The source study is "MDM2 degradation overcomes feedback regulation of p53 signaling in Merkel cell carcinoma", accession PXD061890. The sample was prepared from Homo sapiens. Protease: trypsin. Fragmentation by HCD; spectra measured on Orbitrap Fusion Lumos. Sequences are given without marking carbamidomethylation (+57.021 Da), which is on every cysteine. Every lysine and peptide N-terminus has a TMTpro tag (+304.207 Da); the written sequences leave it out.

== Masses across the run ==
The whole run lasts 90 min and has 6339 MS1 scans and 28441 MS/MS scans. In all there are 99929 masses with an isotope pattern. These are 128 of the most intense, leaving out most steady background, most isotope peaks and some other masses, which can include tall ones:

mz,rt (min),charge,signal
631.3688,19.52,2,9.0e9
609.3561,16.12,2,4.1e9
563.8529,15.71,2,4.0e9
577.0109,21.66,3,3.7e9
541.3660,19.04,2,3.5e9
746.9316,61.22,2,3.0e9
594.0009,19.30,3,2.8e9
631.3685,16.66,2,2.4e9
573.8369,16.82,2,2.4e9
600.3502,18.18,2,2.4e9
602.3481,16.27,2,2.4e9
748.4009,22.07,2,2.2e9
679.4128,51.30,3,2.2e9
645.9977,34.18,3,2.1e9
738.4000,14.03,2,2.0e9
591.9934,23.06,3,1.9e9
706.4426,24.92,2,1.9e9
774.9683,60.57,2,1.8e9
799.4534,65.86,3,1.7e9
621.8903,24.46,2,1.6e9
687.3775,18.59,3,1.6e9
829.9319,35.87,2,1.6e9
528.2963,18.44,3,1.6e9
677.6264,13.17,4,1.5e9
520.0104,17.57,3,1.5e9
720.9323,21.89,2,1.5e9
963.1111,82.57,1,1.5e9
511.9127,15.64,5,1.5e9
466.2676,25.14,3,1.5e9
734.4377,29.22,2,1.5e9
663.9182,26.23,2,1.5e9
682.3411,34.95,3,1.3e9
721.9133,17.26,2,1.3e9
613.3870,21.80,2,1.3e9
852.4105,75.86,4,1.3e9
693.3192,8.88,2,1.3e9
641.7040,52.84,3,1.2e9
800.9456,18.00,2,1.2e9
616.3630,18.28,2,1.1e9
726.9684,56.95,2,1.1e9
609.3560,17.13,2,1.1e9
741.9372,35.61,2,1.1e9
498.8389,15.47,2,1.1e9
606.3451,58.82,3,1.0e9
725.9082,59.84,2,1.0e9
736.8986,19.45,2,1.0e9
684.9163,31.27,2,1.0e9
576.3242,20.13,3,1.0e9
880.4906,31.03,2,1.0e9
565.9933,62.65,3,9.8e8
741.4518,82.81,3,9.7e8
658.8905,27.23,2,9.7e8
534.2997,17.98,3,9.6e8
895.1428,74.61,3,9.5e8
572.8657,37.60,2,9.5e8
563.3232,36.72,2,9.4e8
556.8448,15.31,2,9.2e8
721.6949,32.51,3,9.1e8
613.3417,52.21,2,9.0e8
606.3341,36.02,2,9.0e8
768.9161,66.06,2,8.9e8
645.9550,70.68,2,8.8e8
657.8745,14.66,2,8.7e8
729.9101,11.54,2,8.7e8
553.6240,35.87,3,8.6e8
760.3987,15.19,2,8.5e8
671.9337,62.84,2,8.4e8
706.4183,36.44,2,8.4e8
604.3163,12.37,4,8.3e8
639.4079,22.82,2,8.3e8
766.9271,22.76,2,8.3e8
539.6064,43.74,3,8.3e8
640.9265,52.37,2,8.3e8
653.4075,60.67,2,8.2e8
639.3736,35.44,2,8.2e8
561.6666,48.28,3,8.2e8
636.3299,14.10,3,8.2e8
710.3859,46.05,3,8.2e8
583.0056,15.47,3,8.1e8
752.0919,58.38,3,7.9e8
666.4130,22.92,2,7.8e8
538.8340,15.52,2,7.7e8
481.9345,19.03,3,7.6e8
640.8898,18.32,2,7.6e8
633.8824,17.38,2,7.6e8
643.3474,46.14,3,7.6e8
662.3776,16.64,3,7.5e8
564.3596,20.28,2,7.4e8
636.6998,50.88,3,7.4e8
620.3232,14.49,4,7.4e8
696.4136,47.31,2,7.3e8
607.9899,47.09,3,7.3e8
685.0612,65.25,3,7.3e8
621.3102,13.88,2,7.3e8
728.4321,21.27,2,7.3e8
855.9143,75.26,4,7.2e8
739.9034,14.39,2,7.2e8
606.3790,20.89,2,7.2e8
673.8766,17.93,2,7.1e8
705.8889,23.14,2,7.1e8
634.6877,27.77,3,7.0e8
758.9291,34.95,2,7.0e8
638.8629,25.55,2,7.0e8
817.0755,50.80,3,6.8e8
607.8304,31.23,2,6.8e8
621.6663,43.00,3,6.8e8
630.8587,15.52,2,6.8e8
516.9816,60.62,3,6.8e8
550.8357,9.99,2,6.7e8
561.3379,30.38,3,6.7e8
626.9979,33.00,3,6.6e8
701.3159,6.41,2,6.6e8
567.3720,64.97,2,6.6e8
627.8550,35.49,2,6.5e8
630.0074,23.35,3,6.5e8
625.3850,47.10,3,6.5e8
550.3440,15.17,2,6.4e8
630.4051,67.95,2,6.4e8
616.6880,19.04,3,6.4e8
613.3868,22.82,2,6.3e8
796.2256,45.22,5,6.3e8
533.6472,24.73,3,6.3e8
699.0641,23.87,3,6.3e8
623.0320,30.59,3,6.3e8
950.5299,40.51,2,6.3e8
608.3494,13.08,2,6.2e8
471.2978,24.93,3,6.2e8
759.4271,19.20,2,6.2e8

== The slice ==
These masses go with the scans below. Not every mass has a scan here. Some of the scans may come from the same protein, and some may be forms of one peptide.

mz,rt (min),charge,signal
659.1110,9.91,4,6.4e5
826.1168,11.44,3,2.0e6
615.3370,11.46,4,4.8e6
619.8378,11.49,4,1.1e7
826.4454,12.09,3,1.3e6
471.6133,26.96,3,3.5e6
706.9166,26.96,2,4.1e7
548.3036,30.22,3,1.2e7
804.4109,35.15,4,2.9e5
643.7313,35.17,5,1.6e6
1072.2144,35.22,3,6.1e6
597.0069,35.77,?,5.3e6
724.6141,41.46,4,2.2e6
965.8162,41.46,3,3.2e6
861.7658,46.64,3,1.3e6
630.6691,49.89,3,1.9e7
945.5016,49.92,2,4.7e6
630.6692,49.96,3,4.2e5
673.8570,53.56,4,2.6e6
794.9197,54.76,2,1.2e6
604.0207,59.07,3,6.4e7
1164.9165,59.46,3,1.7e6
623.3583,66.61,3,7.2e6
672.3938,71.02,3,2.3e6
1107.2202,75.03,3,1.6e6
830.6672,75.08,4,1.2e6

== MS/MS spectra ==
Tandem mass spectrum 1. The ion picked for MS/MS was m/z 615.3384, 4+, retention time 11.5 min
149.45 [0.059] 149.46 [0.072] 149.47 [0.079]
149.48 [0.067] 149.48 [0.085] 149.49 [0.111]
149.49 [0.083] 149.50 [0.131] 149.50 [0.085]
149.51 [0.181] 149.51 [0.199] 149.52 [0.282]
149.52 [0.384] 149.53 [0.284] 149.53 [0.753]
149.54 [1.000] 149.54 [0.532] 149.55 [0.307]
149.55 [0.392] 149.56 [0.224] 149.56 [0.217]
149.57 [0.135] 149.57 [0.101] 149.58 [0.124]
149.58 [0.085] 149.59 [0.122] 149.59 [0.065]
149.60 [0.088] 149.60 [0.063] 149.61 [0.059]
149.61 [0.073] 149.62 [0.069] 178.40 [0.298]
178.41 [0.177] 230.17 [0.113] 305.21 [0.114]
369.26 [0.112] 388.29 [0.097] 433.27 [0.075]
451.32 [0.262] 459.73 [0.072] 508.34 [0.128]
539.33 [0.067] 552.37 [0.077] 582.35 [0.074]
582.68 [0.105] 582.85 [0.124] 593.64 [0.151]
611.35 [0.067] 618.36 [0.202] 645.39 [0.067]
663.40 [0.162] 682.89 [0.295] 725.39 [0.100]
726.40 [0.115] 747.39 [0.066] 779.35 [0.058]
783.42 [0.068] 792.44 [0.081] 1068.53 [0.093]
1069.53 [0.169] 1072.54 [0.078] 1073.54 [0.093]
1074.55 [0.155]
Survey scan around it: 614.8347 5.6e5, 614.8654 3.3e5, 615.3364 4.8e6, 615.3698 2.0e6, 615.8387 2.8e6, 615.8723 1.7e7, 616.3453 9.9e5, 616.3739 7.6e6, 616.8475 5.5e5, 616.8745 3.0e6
What each peak is: 682.89 -> b7 2+, 451.32 -> y1, 618.36 -> b6 2+, 663.40 -> y3, 582.85 -> b5 2+, 726.40 -> b8 2+, 305.21 -> cleaved tag, 369.26 -> b1 2+, 792.44 -> y4, 552.37 -> y2, 783.42 -> b9 2+, 645.39 -> y3-H2O, 539.33 -> b4 2+
Putative peptide: KPENSAESNTEE(-h2o)TK (0.80) / KPENSAESNTEET(-h2o)K (0.05)
Localization is not certain.
Source protein: Protein SAAL1 (SAAL1, Q96ER3)

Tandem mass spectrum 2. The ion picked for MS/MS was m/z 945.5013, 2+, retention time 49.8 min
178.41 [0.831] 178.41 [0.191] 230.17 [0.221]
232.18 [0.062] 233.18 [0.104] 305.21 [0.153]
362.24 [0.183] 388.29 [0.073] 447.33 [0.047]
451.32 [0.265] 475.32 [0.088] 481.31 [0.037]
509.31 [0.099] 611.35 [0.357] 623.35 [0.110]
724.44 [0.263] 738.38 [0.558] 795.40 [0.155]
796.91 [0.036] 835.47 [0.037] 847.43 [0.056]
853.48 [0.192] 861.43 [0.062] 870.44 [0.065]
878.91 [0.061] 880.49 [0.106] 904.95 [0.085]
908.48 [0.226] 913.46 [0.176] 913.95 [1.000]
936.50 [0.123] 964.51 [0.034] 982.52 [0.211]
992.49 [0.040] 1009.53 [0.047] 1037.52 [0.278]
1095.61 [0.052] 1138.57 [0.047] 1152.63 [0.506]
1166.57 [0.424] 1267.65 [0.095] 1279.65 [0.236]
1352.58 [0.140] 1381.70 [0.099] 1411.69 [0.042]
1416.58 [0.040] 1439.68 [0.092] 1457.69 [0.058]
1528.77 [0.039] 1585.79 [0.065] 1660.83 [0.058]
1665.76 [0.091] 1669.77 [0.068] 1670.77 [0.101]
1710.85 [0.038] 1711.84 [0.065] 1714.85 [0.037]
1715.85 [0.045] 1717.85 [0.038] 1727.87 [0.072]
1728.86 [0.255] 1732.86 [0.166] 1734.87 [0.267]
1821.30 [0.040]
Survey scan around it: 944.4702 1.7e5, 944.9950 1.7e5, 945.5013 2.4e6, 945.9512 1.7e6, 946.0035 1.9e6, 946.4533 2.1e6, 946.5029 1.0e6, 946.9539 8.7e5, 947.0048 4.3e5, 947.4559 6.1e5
What each peak is: 738.38 -> b4, 1152.63 -> y7, 1166.57 -> b8, 611.35 -> y2, 1037.52 -> b7, 451.32 -> y1, 724.44 -> y3, 1279.65 -> b9, 908.48 -> b6, 982.52 -> y5, 853.48 -> y4, 362.24 -> b1, 795.40 -> b5, 305.21 -> cleaved tag, 936.50 -> p-H2O 2+, 623.35 -> b3, 880.49 -> a6, 509.31 -> b2, 1381.70 -> y9, 1267.65 -> y8, 1439.68 -> b10, 1095.61 -> y6, 1138.57 -> a8, 1009.53 -> a7, 1411.69 -> a10, 1528.77 -> y10, 835.47 -> y4-H2O, 481.31 -> a2, 964.51 -> y5-H2O
Putative peptide: GFNDGLEELCK (0.99)
Source protein: Exocyst complex component 7 (EXOC7, Q9UPT5)

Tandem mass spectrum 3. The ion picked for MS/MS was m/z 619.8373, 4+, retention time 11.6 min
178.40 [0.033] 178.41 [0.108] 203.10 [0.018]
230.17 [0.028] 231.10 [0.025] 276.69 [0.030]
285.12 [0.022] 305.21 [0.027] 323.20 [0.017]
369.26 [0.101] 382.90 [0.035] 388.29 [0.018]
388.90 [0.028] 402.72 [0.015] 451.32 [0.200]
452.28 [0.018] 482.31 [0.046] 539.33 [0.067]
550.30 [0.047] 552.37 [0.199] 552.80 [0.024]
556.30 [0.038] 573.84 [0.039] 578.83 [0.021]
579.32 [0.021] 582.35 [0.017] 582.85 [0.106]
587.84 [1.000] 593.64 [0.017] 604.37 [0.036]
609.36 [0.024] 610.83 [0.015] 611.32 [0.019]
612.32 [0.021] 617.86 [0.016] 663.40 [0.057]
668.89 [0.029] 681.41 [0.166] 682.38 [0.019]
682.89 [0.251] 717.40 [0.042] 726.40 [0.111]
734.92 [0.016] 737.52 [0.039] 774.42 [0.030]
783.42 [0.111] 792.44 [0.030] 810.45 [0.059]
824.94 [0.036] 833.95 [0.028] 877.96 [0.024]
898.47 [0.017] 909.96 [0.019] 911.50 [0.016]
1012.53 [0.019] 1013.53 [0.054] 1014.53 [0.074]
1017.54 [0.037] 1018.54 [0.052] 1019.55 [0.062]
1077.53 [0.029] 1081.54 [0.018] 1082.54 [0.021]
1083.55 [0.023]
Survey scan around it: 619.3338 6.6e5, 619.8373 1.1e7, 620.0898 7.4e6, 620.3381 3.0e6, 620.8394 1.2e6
What each peak is: 682.89 -> b7 2+, 451.32 -> y1, 552.37 -> y2, 681.41 -> y3, 783.42 -> b9 2+, 726.40 -> b8 2+, 582.85 -> b5 2+, 369.26 -> b1 2+, 539.33 -> b4 2+, 810.45 -> y4, 663.40 -> y3-H2O, 482.31 -> b3 2+, 717.40 -> b8-H2O 2+, 573.84 -> b5-H2O 2+, 737.52 -> b1, 824.94 -> b10-H2O 2+, 276.69 -> y2 2+, 774.42 -> b9-H2O 2+, 792.44 -> y4-H2O, 833.95 -> b10 2+, 305.21 -> cleaved tag, 231.10 -> int TE, 609.36 -> b6-H2O 2+, 203.10 -> int TE-CO, 898.47 -> b11 2+, 911.50 -> y5
Putative peptide: KPENSAESNTEETK (0.99)
Source protein: Protein SAAL1 (SAAL1, Q96ER3)

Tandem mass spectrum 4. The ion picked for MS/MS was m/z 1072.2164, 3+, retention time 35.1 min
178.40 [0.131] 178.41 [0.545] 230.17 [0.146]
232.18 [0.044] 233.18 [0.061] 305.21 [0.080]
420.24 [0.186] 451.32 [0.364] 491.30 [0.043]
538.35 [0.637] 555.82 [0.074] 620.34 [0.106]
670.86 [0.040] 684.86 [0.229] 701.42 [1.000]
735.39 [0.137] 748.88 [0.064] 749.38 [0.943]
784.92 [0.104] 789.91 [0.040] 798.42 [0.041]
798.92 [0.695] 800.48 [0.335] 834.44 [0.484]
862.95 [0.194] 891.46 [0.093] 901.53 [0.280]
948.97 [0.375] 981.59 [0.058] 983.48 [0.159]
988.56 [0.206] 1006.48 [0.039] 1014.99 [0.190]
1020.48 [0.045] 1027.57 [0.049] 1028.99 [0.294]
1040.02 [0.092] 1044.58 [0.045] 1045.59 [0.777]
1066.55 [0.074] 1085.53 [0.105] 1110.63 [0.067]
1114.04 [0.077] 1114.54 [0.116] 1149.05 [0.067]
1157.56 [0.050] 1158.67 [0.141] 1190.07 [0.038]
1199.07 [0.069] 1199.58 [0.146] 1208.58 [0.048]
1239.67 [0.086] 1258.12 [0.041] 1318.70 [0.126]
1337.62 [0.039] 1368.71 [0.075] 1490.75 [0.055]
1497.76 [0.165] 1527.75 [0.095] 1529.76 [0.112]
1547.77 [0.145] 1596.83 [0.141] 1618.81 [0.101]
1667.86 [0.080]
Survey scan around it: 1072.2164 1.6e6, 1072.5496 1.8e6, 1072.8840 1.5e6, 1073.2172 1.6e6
What each peak is: 701.42 -> y3, 749.38 -> b7 2+, 1045.59 -> y7, 798.92 -> b8 2+, 538.35 -> y2, 834.44 -> b9 2+, 948.97 -> b12 2+, 451.32 -> y1, 800.48 -> y4, 1028.99 -> b13 2+, 901.53 -> y5, 684.86 -> b6 2+, 988.56 -> y6, 862.95 -> b10 2+, 420.24 -> b1, 1497.76 -> b7, 1199.58 -> b17-NH3 2+, 1547.77 -> y12, 1596.83 -> b8, 1158.67 -> y8, 1318.70 -> y9, 1114.54 -> b15 2+ isotope, 1529.76 -> y12-H2O, 620.34 -> b5 2+, 1085.53 -> b14 2+, 1618.81 -> y13, 891.46 -> b11 2+, 1239.67 -> b5, 1667.86 -> b9, 305.21 -> cleaved tag, 1114.04 -> b15 2+, 1368.71 -> b6, 555.82 -> b4 2+, 1066.55 -> p-NH3 3+, 1199.07 -> b17-H2O 2+, 1110.63 -> b4, 1149.05 -> b16-NH3 2+, 981.59 -> b3, 1490.75 -> y11, 1157.56 -> b16 2+, 1027.57 -> y7-H2O, 1020.48 -> b13-NH3 2+, 491.30 -> b3 2+, 789.91 -> b8-H2O 2+
Putative peptide: DKEEEEEVAGGDCIGSTVYSK (0.99)
Source protein: Protein SAAL1 (SAAL1, Q96ER3)

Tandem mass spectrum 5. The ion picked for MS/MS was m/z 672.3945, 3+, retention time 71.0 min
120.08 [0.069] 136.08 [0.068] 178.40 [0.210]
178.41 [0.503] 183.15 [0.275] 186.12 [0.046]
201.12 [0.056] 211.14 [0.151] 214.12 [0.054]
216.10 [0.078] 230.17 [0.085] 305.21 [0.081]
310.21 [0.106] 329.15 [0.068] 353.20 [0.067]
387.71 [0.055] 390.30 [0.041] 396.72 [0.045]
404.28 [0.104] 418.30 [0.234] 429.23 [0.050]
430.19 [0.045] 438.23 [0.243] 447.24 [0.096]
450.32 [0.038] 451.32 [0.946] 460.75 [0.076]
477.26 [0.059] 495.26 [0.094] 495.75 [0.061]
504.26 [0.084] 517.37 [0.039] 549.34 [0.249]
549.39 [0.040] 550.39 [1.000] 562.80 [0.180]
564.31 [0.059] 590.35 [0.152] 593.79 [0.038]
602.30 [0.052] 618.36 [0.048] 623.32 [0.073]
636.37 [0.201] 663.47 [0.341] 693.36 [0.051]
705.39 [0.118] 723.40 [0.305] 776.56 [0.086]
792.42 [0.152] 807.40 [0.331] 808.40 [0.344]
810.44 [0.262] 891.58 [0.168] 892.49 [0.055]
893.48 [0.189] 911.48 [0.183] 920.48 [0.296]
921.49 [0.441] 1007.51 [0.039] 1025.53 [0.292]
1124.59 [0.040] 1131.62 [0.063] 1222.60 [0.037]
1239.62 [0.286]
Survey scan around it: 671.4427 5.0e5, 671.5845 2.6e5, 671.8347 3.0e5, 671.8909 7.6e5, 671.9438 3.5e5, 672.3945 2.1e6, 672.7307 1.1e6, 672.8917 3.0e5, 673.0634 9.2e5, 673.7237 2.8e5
What each peak is: 550.39 -> y2, 451.32 -> y1, 663.47 -> y3, 723.40 -> b4, 1025.53 -> b7, 1239.62 -> b9, 810.44 -> b5, 549.34 -> b2, 418.30 -> b1, 636.37 -> b3, 893.48 -> b6-H2O, 911.48 -> b6, 891.58 -> y5, 792.42 -> b5-H2O, 705.39 -> b4-H2O, 776.56 -> y4, 305.21 -> cleaved tag, 216.10 -> int TN, 329.15 -> int NVD, 214.12 -> int NV, 618.36 -> b3-H2O, 186.12 -> int NV-CO, 430.19 -> int TNVD, 390.30 -> a1, 1124.59 -> b8, 1007.51 -> b7-H2O, 1222.60 -> b9-NH3
Putative peptide: IMSSSTNVDLLVK (0.99)
Source protein: Protein SAAL1 (SAAL1, Q96ER3)

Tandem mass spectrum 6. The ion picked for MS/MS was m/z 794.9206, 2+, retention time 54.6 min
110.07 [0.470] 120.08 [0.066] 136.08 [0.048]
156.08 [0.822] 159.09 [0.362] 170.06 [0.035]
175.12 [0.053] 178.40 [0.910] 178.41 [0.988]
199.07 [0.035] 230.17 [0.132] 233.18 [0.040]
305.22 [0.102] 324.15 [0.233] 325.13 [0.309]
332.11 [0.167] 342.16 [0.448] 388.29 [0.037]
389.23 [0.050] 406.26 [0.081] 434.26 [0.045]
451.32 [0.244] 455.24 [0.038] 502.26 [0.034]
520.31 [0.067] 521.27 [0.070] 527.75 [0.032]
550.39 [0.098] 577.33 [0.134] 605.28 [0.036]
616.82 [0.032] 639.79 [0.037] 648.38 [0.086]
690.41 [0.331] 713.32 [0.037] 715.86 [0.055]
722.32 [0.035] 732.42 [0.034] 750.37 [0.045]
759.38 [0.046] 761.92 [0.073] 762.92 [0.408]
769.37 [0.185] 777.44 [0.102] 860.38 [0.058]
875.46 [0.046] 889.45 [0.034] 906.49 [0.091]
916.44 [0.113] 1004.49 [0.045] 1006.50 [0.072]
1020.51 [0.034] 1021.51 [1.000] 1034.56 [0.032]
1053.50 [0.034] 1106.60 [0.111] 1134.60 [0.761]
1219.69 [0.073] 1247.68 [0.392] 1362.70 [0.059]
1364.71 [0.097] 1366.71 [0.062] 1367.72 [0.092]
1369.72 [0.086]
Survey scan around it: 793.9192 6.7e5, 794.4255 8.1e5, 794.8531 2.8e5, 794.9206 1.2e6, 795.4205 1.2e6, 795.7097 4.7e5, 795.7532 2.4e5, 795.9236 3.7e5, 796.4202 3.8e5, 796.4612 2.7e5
What each peak is: 1021.51 -> b7, 156.08 -> y1, 1134.60 -> b8, 110.07 -> Imm-H, 342.16 -> y2, 1247.68 -> b9, 159.09 -> Imm-W, 690.41 -> b4, 324.15 -> y2-H2O, 332.11 -> int SED, 577.33 -> b3, 1106.60 -> a8, 305.22 -> cleaved tag, 777.44 -> b5, 906.49 -> b6, 406.26 -> b1, 1219.69 -> a9, 520.31 -> b2, 1004.49 -> b7-NH3, 455.24 -> y3
Putative peptide: TNGLSEDLIWH (0.99)
Source protein: SWI/SNF-related matrix-associated actin-dependent regulator of chromatin subfamily A containing DEAD/H box 1 (SMARCAD1, Q9H4L7)

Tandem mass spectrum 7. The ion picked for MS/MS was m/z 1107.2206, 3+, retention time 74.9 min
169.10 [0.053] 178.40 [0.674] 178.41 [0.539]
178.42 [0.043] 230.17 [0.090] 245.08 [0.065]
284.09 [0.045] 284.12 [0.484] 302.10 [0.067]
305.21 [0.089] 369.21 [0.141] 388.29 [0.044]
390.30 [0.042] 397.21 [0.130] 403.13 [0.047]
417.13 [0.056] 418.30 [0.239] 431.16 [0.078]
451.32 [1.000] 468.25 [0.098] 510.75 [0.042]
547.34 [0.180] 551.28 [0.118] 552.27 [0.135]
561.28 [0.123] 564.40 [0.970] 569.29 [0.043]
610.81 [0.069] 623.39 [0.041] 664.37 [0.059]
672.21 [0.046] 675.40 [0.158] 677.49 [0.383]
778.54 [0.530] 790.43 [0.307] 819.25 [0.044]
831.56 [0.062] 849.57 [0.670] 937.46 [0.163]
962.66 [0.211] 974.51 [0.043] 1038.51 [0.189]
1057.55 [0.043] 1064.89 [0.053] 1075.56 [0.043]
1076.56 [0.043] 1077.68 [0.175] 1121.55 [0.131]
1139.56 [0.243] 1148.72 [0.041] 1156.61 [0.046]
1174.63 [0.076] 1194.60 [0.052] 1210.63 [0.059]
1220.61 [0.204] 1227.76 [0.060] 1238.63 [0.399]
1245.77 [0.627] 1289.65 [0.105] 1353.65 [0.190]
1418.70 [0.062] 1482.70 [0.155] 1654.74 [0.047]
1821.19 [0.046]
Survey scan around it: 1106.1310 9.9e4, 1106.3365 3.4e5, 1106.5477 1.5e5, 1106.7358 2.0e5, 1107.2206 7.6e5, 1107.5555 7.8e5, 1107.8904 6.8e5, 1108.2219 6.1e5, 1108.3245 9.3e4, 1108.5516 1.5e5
What each peak is: 451.32 -> y1, 564.40 -> y2, 849.57 -> y5, 1245.77 -> y9, 778.54 -> y4, 284.12 -> int PAD, 1238.63 -> b8, 677.49 -> y3, 790.43 -> b4, 1139.56 -> b7, 418.30 -> b1, 962.66 -> y6, 1220.61 -> b8-H2O, 1353.65 -> b9, 1038.51 -> b6, 547.34 -> b2, 1077.68 -> y7, 937.46 -> b5, 675.40 -> b3, 1482.70 -> b10, 1121.55 -> b7-H2O, 397.21 -> int PADI, 1289.65 -> b9-CH4SO, 468.25 -> int PADIA, 305.21 -> cleaved tag, 431.16 -> int M(ox)PAD, 1174.63 -> b8-CH4SO, 302.10 -> int DEG, 245.08 -> int DE, 1418.70 -> b10-CH4SO, 831.56 -> y5-H2O, 1227.76 -> y9-H2O, 1210.63 -> a8, 417.13 -> int DEGD, 169.10 -> int PA, 1654.74 -> b12, 284.09 -> int DEG-H2O, 974.51 -> b6-CH4SO, 569.29 -> int PADIAT, 1076.56 -> b7-CH4SO isotope, 1075.56 -> b7-CH4SO, 390.30 -> a1, 1148.72 -> y8, 623.39 -> y9 2+
Putative peptide: LEQDM(ox)TTVDEGDEGSM(ox)PADIATLLK (0.99)
Source protein: SWI/SNF-related matrix-associated actin-dependent regulator of chromatin subfamily A containing DEAD/H box 1 (SMARCAD1, Q9H4L7)

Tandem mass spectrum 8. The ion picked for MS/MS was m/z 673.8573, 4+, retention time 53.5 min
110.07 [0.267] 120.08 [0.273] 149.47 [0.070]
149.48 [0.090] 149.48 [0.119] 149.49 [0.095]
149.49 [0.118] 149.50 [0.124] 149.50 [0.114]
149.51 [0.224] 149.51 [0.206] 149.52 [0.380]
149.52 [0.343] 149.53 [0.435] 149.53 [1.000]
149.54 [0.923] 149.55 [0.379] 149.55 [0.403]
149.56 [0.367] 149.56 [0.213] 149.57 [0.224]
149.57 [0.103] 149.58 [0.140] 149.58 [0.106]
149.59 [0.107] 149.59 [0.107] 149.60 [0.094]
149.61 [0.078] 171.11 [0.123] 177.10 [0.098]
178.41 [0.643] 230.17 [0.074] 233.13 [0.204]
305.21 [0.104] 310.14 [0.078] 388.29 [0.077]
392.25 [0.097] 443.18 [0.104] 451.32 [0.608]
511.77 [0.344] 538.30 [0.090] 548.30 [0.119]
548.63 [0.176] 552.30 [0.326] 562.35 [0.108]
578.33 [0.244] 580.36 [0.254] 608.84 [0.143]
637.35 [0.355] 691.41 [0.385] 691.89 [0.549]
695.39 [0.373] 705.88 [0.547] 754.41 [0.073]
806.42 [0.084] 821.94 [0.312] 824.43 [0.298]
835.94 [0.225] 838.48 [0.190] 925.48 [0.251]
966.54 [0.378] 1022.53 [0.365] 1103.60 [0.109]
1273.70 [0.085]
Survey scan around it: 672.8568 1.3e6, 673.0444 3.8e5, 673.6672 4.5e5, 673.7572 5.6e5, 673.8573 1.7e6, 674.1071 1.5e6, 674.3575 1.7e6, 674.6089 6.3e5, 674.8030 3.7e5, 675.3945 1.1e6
What each peak is: 451.32 -> y1, 705.88 -> b9 2+, 691.41 -> b3, 966.54 -> b5, 695.39 -> y3, 1022.53 -> y6, 637.35 -> b8 2+, 511.77 -> y6 2+, 552.30 -> b6 2+, 824.43 -> y4, 120.08 -> Imm-F, 110.07 -> Imm-H, 580.36 -> y2, 925.48 -> y5, 578.33 -> b2, 835.94 -> b11 2+, 838.48 -> b4, 608.84 -> b7 2+, 171.11 -> int IG, 1103.60 -> b6, 562.35 -> y2-H2O, 443.18 -> int PTED, 305.21 -> cleaved tag, 392.25 -> b1, 1273.70 -> b8, 806.42 -> y4-H2O, 754.41 -> b10 2+
Putative peptide: SWLFQHIGHPYPTEDEK (0.99)
Source protein: Homeobox protein PKNOX1 (PKNOX1, P55347)

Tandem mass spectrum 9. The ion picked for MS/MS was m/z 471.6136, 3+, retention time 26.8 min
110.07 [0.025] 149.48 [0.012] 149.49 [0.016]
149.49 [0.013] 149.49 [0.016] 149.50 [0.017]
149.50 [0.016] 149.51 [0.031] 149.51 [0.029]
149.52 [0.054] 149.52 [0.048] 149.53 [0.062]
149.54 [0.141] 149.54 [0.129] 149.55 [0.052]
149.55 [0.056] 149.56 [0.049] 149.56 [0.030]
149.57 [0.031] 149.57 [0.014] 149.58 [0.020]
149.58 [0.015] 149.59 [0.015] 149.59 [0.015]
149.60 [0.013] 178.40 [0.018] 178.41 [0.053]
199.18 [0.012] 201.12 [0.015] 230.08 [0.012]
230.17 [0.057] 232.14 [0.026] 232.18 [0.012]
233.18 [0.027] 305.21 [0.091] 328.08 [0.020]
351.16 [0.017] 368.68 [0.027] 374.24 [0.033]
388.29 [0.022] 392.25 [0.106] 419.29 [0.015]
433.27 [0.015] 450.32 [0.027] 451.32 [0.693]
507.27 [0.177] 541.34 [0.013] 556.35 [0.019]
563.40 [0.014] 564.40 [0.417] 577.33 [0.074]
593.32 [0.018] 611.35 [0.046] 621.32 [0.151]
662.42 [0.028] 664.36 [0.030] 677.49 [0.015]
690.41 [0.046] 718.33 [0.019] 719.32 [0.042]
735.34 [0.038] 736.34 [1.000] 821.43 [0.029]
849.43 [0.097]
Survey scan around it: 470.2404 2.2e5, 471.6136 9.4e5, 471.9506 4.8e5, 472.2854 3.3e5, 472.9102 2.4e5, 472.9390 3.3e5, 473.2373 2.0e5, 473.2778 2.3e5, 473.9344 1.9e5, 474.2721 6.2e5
What each peak is: 736.34 -> b4, 451.32 -> y1, 564.40 -> y2, 507.27 -> b2, 621.32 -> b3, 392.25 -> b1, 849.43 -> b5, 305.21 -> cleaved tag, 719.32 -> b4-NH3, 821.43 -> a5, 718.33 -> b4-H2O, 593.32 -> a3, 677.49 -> y3, 230.08 -> int DN
Putative peptide: SDNDLLK (0.98)
Source protein: SWI/SNF-related matrix-associated actin-dependent regulator of chromatin subfamily A containing DEAD/H box 1 (SMARCAD1, Q9H4L7)

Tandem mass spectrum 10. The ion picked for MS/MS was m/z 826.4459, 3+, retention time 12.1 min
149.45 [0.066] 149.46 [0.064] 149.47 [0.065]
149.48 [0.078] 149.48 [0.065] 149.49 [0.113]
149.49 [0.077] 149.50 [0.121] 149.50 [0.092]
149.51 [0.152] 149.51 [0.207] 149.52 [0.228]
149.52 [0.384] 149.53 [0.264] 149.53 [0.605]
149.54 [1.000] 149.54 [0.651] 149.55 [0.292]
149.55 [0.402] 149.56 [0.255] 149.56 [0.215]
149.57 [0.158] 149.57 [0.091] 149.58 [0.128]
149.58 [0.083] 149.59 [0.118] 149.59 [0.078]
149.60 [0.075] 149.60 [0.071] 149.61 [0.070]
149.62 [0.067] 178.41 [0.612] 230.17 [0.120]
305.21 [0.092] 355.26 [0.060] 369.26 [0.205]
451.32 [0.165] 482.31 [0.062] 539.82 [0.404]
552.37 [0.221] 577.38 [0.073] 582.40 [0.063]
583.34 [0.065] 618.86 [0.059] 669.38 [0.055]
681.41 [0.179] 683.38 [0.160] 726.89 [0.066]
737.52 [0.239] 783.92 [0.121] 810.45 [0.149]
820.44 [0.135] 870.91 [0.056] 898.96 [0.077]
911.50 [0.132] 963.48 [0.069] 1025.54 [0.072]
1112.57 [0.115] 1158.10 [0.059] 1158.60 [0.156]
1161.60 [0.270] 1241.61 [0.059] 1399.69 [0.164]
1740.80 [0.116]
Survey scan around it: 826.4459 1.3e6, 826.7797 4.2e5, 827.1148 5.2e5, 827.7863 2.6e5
Compared with scan 3, the neutral mass is about 1.00 Da heavier. Shared peaks include scan 3's b1, b1 2+, b3 2+, y1, y2, y3, y4 and y5. Moved by the same mass, divided by the ion's charge: scan 3's b4 2+ to 539.82, b5 2+ to 583.34, b7 2+ to 683.38, b8 2+ to 726.89, b9 2+ to 783.92.
What each peak is: 539.82 -> b4 2+, 737.52 -> b1, 552.37 -> y2, 369.26 -> b1 2+, 681.41 -> y3, 451.32 -> y1, 1399.69 -> y10, 683.38 -> b7 2+, 810.45 -> y4, 820.44 -> p-H2O 3+, 911.50 -> y5, 783.92 -> b9 2+, 1740.80 -> y13, 1112.57 -> y7, 305.21 -> cleaved tag, 898.96 -> b11 2+, 1025.54 -> y6, 963.48 -> b12 2+, 726.89 -> b8 2+, 583.34 -> b5 2+, 482.31 -> b3 2+, 1241.61 -> y8, 618.86 -> b6 2+, 870.91 -> y13 2+
Putative peptide: KPEN(deam)SAESNTEETK (0.99)
Source protein: Protein SAAL1 (SAAL1, Q96ER3)

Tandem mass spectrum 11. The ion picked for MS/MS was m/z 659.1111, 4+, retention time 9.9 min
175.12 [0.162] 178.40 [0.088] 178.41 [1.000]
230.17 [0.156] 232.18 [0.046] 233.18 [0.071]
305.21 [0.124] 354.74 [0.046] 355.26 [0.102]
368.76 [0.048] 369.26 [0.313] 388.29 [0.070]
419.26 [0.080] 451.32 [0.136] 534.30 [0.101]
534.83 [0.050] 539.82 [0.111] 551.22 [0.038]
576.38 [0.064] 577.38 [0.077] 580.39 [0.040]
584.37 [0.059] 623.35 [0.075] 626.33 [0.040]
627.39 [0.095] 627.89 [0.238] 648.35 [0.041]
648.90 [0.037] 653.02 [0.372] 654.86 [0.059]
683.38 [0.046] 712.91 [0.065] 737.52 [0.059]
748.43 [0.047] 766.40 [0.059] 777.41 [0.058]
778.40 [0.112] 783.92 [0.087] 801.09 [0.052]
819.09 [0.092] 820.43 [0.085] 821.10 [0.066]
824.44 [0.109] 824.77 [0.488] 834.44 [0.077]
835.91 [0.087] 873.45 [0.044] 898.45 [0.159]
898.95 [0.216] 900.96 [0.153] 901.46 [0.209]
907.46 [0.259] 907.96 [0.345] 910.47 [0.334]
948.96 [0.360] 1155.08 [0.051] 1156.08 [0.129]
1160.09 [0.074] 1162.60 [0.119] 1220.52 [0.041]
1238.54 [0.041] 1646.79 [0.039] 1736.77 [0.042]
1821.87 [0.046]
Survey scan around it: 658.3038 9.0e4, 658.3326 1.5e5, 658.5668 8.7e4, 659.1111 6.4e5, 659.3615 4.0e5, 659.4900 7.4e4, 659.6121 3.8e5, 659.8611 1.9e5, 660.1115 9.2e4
Relative to scan 10, the neutral mass is about 156.10 Da heavier. The peaks in common include that scan's b1, b1 2+, b4 2+, b7 2+ and b9 2+. Shifted by that mass, divided by the ion's charge: scan 10's y13 2+ to 948.96 (y14 2+ here).
What each peak is: 948.96 -> y14 2+, 369.26 -> b1 2+, 175.12 -> y1, 305.21 -> cleaved tag, 778.40 -> y11 2+, 539.82 -> b4 2+, 534.30 -> y6 2+, 835.91 -> y12 2+, 783.92 -> b9 2+, 419.26 -> y4 2+, 834.44 -> b10 2+, 654.86 -> p-NH3 4+, 737.52 -> b1, 354.74 -> y3 2+, 683.38 -> b7 2+, 626.33 -> y8-NH3 2+
Putative peptide: KPEN(deam)SAESNTEETKR (0.98)
Source protein: Protein SAAL1 (SAAL1, Q96ER3)

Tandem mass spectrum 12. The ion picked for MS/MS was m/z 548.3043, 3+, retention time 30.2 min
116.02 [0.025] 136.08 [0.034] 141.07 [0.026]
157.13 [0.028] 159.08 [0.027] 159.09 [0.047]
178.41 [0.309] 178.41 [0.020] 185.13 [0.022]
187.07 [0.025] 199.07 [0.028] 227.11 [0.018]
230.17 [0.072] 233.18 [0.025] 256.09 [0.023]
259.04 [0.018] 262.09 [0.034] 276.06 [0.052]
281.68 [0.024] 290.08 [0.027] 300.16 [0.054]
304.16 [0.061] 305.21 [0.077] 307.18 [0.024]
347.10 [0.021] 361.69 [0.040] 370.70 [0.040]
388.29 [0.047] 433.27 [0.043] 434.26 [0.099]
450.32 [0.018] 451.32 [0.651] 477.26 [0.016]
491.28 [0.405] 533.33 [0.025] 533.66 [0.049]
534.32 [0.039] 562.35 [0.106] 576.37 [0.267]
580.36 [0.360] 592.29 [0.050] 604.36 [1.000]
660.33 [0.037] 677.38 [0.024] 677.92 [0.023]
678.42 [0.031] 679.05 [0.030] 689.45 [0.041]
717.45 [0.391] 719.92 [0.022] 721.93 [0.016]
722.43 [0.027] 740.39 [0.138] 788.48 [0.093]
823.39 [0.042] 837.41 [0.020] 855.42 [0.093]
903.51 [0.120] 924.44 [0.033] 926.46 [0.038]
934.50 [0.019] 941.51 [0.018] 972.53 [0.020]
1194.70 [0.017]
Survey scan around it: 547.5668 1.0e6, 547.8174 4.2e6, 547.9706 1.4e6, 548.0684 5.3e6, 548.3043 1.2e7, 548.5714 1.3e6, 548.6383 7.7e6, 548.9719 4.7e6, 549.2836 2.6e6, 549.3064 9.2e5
What each peak is: 604.36 -> b3, 451.32 -> y1, 491.28 -> b2, 717.45 -> b4, 580.36 -> y2, 576.37 -> a3, 740.39 -> y3, 903.51 -> b6, 562.35 -> y2-H2O, 434.26 -> b1, 855.42 -> y4, 788.48 -> b5, 305.21 -> cleaved tag, 300.16 -> int LAD, 276.06 -> int DC, 689.45 -> a4, 370.70 -> y3 2+, 361.69 -> y3-H2O 2+, 926.46 -> y5, 262.09 -> int CE-CO, 157.13 -> int LA-CO, 159.08 -> int AD-CO, 290.08 -> int CE, 187.07 -> int AD, 281.68 -> y2-H2O 2+, 185.13 -> int LA, 347.10 -> int ADC, 837.41 -> y4-H2O
Putative peptide: EGILADCEK (0.99)
Source protein: Solute carrier family 7 member 14 (SLC7A14, Q8TBB6)

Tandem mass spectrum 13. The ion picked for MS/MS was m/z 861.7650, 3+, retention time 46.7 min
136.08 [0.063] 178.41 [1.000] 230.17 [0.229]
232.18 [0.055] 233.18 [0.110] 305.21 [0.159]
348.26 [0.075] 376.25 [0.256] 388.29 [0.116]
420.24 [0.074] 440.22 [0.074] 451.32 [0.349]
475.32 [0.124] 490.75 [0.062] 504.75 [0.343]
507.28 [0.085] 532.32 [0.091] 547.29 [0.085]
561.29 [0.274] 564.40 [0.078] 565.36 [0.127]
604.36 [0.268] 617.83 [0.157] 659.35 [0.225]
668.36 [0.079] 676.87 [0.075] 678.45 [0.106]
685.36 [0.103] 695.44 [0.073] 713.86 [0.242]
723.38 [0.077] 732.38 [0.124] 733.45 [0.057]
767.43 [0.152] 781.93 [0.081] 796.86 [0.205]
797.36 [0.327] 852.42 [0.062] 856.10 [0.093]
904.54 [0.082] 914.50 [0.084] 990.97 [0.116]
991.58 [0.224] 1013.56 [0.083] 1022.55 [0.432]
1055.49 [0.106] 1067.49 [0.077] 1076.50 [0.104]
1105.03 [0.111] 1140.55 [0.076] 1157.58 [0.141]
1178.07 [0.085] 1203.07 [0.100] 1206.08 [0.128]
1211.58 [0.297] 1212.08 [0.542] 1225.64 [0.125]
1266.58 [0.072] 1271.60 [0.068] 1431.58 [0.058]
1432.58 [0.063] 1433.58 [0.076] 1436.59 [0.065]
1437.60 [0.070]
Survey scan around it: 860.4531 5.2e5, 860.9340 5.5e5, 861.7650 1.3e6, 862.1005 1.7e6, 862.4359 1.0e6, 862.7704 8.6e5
What each peak is: 451.32 -> y1, 604.36 -> b3, 376.25 -> b1, 713.86 -> y10 2+, 305.21 -> cleaved tag, 767.43 -> b4, 1157.58 -> b7, 565.36 -> y2, 1225.64 -> y8, 475.32 -> b2, 678.45 -> y3, 856.10 -> p-NH3 3+, 507.28 -> y6 2+, 914.50 -> b5, 1013.56 -> y6, 1140.55 -> b7-NH3, 348.26 -> a1, 136.08 -> Imm-Y
Putative peptide: AVEYFQDNSPDSPELNK with a sodium ion in place of a proton (+21.982 Da); the site is not settled (0.90)
Source protein: Exocyst complex component 7 (EXOC7, Q9UPT5)

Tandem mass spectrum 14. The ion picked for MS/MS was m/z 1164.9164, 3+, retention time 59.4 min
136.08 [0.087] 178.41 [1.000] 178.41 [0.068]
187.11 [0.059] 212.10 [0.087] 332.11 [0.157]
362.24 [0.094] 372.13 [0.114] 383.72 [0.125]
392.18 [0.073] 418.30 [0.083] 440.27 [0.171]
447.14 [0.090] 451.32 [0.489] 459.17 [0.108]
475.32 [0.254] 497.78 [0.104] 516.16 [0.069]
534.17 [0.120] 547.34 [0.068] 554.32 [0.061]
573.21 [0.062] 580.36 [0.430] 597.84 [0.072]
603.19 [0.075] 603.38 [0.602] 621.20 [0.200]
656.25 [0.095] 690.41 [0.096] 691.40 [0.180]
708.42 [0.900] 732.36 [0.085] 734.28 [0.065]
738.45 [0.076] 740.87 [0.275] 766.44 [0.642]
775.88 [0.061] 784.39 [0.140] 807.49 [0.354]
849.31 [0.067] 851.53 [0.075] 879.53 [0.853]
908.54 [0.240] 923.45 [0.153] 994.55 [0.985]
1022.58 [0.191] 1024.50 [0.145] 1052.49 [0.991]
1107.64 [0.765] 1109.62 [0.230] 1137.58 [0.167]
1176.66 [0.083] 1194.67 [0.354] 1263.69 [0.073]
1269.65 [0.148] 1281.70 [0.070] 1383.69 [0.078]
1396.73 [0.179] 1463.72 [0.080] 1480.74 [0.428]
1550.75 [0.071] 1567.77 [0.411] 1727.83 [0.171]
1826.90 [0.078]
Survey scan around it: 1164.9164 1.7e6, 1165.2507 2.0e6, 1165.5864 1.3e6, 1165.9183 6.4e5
What each peak is: 994.55 -> b6, 708.42 -> y3, 879.53 -> b5, 1107.64 -> b7, 766.44 -> b4, 603.38 -> b3, 451.32 -> y1, 580.36 -> y2, 1480.74 -> y10, 1567.77 -> y11, 1194.67 -> b8, 807.49 -> y4, 740.87 -> y10 2+, 475.32 -> b2, 908.54 -> y5, 1109.62 -> y7, 1022.58 -> y6, 691.40 -> y3-NH3, 1396.73 -> b10, 1727.83 -> b13, 332.11 -> int DSE, 1269.65 -> y8, 784.39 -> y11 2+, 372.13 -> int PNC, 459.17 -> int SPNC, 690.41 -> y3-H2O, 362.24 -> b1, 447.14 -> int DSED, 212.10 -> int PN, 136.08 -> Imm-Y, 732.36 -> y10-NH3 2+, 1176.66 -> b8-H2O, 1463.72 -> y10-NH3, 1383.69 -> y9, 1826.90 -> b14, 738.45 -> a4, 851.53 -> a5, 392.18 -> int YID, 1263.69 -> b9-H2O, 1550.75 -> y11-NH3, 1281.70 -> b9, 573.21 -> int PNCSN, 775.88 -> y11-NH3 2+, 187.11 -> int VS
Putative peptide: GIQYIDLSSDSEDVVSPNCSNTVQEK (0.99)
Source protein: SWI/SNF-related matrix-associated actin-dependent regulator of chromatin subfamily A containing DEAD/H box 1 (SMARCAD1, Q9H4L7)

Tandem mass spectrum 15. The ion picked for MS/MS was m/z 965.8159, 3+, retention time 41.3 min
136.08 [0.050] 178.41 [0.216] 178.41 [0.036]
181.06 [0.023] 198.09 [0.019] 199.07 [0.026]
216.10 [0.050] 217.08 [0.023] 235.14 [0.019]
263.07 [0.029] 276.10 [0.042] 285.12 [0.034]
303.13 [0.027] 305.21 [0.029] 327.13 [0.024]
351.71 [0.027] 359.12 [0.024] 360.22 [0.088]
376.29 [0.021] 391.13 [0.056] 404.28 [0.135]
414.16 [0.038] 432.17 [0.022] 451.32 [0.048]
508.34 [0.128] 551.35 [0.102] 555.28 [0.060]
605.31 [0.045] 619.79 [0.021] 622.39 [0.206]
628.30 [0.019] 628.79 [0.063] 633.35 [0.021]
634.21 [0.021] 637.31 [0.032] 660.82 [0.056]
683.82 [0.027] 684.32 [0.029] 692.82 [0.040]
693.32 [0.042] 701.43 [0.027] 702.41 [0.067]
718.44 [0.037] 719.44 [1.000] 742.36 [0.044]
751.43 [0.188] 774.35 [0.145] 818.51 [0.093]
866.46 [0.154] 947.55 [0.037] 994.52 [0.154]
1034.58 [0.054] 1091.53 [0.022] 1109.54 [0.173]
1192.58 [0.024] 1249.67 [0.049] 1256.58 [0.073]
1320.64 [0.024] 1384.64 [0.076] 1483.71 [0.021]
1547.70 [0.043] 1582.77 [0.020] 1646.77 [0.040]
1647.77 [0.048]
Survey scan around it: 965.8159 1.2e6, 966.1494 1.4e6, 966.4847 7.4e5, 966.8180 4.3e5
What each peak is: 719.44 -> y4, 622.39 -> b3, 751.43 -> b4, 1109.54 -> b7, 994.52 -> b6, 866.46 -> b5, 404.28 -> b1, 508.34 -> y2, 551.35 -> b2, 818.51 -> y5, 360.22 -> y4 2+, 1384.64 -> b9, 1256.58 -> b8, 702.41 -> y4-NH3, 391.13 -> int QDM(ox), 1034.58 -> y7, 136.08 -> Imm-Y, 216.10 -> int SQ, 1249.67 -> y9, 451.32 -> y1, 1647.77 -> b11 isotope, 1547.70 -> b10, 276.10 -> int M(ox)Q, 1646.77 -> b11, 947.55 -> y6, 285.12 -> int SQS-H2O, 263.07 -> int DM(ox), 305.21 -> cleaved tag, 303.13 -> int SQS, 351.71 -> y4-NH3 2+, 701.43 -> y4-H2O, 199.07 -> int SE-H2O, 1192.58 -> b8-CH4SO, 359.12 -> int DQD, 1320.64 -> b9-CH4SO, 217.08 -> int SE, 1091.53 -> b7-H2O, 432.17 -> int SQSE, 1483.71 -> b10-CH4SO, 376.29 -> a1, 1582.77 -> b11-CH4SO, 198.09 -> int SQ-H2O
Putative peptide: VFAEDQDM(ox)QYVSQSEVPNGK (0.99)
Source protein: SWI/SNF-related matrix-associated actin-dependent regulator of chromatin subfamily A containing DEAD/H box 1 (SMARCAD1, Q9H4L7)

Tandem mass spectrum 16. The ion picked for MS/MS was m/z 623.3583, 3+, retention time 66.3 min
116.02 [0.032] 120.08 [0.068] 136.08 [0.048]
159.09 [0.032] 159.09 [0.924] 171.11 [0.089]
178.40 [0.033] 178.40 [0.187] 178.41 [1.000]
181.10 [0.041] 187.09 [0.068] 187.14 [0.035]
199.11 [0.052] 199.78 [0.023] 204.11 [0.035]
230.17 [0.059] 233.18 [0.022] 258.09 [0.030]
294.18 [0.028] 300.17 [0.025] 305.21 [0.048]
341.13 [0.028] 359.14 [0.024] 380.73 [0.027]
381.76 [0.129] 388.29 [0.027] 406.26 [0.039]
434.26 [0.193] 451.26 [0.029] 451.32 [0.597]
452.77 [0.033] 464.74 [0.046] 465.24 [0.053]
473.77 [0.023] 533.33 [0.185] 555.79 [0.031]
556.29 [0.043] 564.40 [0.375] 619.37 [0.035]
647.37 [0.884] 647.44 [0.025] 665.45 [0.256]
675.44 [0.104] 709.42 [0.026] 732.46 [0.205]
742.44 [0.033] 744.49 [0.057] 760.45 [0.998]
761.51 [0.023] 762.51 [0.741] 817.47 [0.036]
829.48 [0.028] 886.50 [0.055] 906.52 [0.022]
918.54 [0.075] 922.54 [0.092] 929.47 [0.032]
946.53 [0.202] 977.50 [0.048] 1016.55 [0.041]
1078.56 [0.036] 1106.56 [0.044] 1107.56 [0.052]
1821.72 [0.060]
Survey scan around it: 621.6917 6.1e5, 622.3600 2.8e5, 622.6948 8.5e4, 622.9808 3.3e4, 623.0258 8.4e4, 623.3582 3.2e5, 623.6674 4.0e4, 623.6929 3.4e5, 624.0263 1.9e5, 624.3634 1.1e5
What each peak is: 760.45 -> b4, 159.09 -> Imm-W, 647.37 -> b3, 762.51 -> y4, 451.32 -> y1, 564.40 -> y2, 665.45 -> y3, 732.46 -> a4, 946.53 -> b5, 434.26 -> b1, 533.33 -> b2, 381.76 -> y4 2+, 922.54 -> y5, 171.11 -> int PT-CO, 918.54 -> a5, 744.49 -> y4-H2O, 1107.56 -> b6 isotope, 199.11 -> int PT, 305.21 -> cleaved tag, 1106.56 -> b6, 181.10 -> int PT-H2O, 406.26 -> a1, 1078.56 -> a6, 619.37 -> a3, 742.44 -> b4-H2O, 452.77 -> y5-H2O 2+, 258.09 -> int CP, 341.13 -> int CPT-H2O, 300.17 -> int LW, 647.44 -> y3-H2O, 359.14 -> int CPT
Putative peptide: EVNLWCPTLK (0.99)
Source protein: SWI/SNF-related matrix-associated actin-dependent regulator of chromatin subfamily A containing DEAD/H box 1 (SMARCAD1, Q9H4L7)

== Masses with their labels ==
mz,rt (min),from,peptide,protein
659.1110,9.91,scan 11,KPEN(deam)SAESNTEETKR,SAAL1
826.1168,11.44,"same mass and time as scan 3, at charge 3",KPENSAESNTEETK,SAAL1
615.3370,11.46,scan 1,KPENSAESNTEE(-h2o)TK (site uncertain),SAAL1
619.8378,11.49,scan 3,KPENSAESNTEETK,SAAL1
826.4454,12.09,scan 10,KPEN(deam)SAESNTEETK,SAAL1
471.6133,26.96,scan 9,SDNDLLK,SMARCAD1
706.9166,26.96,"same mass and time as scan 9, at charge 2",SDNDLLK,SMARCAD1
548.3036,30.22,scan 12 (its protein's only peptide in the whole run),EGILADCEK,SLC7A14 (rests on one peptide)
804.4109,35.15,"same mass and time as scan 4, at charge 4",DKEEEEEVAGGDCIGSTVYSK,SAAL1
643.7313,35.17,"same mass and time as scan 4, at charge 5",DKEEEEEVAGGDCIGSTVYSK,SAAL1
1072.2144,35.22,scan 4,DKEEEEEVAGGDCIGSTVYSK,SAAL1
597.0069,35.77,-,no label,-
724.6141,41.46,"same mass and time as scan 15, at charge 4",VFAEDQDM(ox)QYVSQSEVPNGK,SMARCAD1
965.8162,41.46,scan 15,VFAEDQDM(ox)QYVSQSEVPNGK,SMARCAD1
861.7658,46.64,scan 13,"AVEYFQDNSPDSPELNK and a sodium ion in place of a proton (+21.982 Da), position not fixed by the fragments",EXOC7
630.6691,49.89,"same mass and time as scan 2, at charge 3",GFNDGLEELCK,EXOC7
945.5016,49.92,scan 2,GFNDGLEELCK,EXOC7
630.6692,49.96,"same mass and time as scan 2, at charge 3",GFNDGLEELCK,EXOC7
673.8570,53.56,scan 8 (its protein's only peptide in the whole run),SWLFQHIGHPYPTEDEK,PKNOX1 (rests on one peptide)
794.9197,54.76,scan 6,TNGLSEDLIWH,SMARCAD1
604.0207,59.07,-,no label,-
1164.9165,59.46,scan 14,GIQYIDLSSDSEDVVSPNCSNTVQEK,SMARCAD1
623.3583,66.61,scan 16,EVNLWCPTLK,SMARCAD1
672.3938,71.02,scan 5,IMSSSTNVDLLVK,SAAL1
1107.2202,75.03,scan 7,LEQDM(ox)TTVDEGDEGSM(ox)PADIATLLK,SMARCAD1
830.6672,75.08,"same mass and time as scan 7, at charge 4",LEQDM(ox)TTVDEGDEGSM(ox)PADIATLLK,SMARCAD1

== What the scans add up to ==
- Scans 1, 3, 4, 5, 10 and 11: 4 peptides of Protein SAAL1 (SAAL1, Q96ER3). These scans cover residues 13-33, 190-202 and 369-383 of its 474 residues.
- Scans 2 and 13: 2 peptides of Exocyst complex component 7 (EXOC7, Q9UPT5). These scans cover residues 122-138 and 658-668 of its 735 residues.
- Scans 6, 7, 9, 14, 15 and 16: 6 peptides of SWI/SNF-related matrix-associated actin-dependent regulator of chromatin subfamily A containing DEAD/H box 1 (SMARCAD1, Q9H4L7). These scans cover residues 88-113, 173-179, 291-310, 434-444, 563-572 and 997-1021 of its 1026 residues.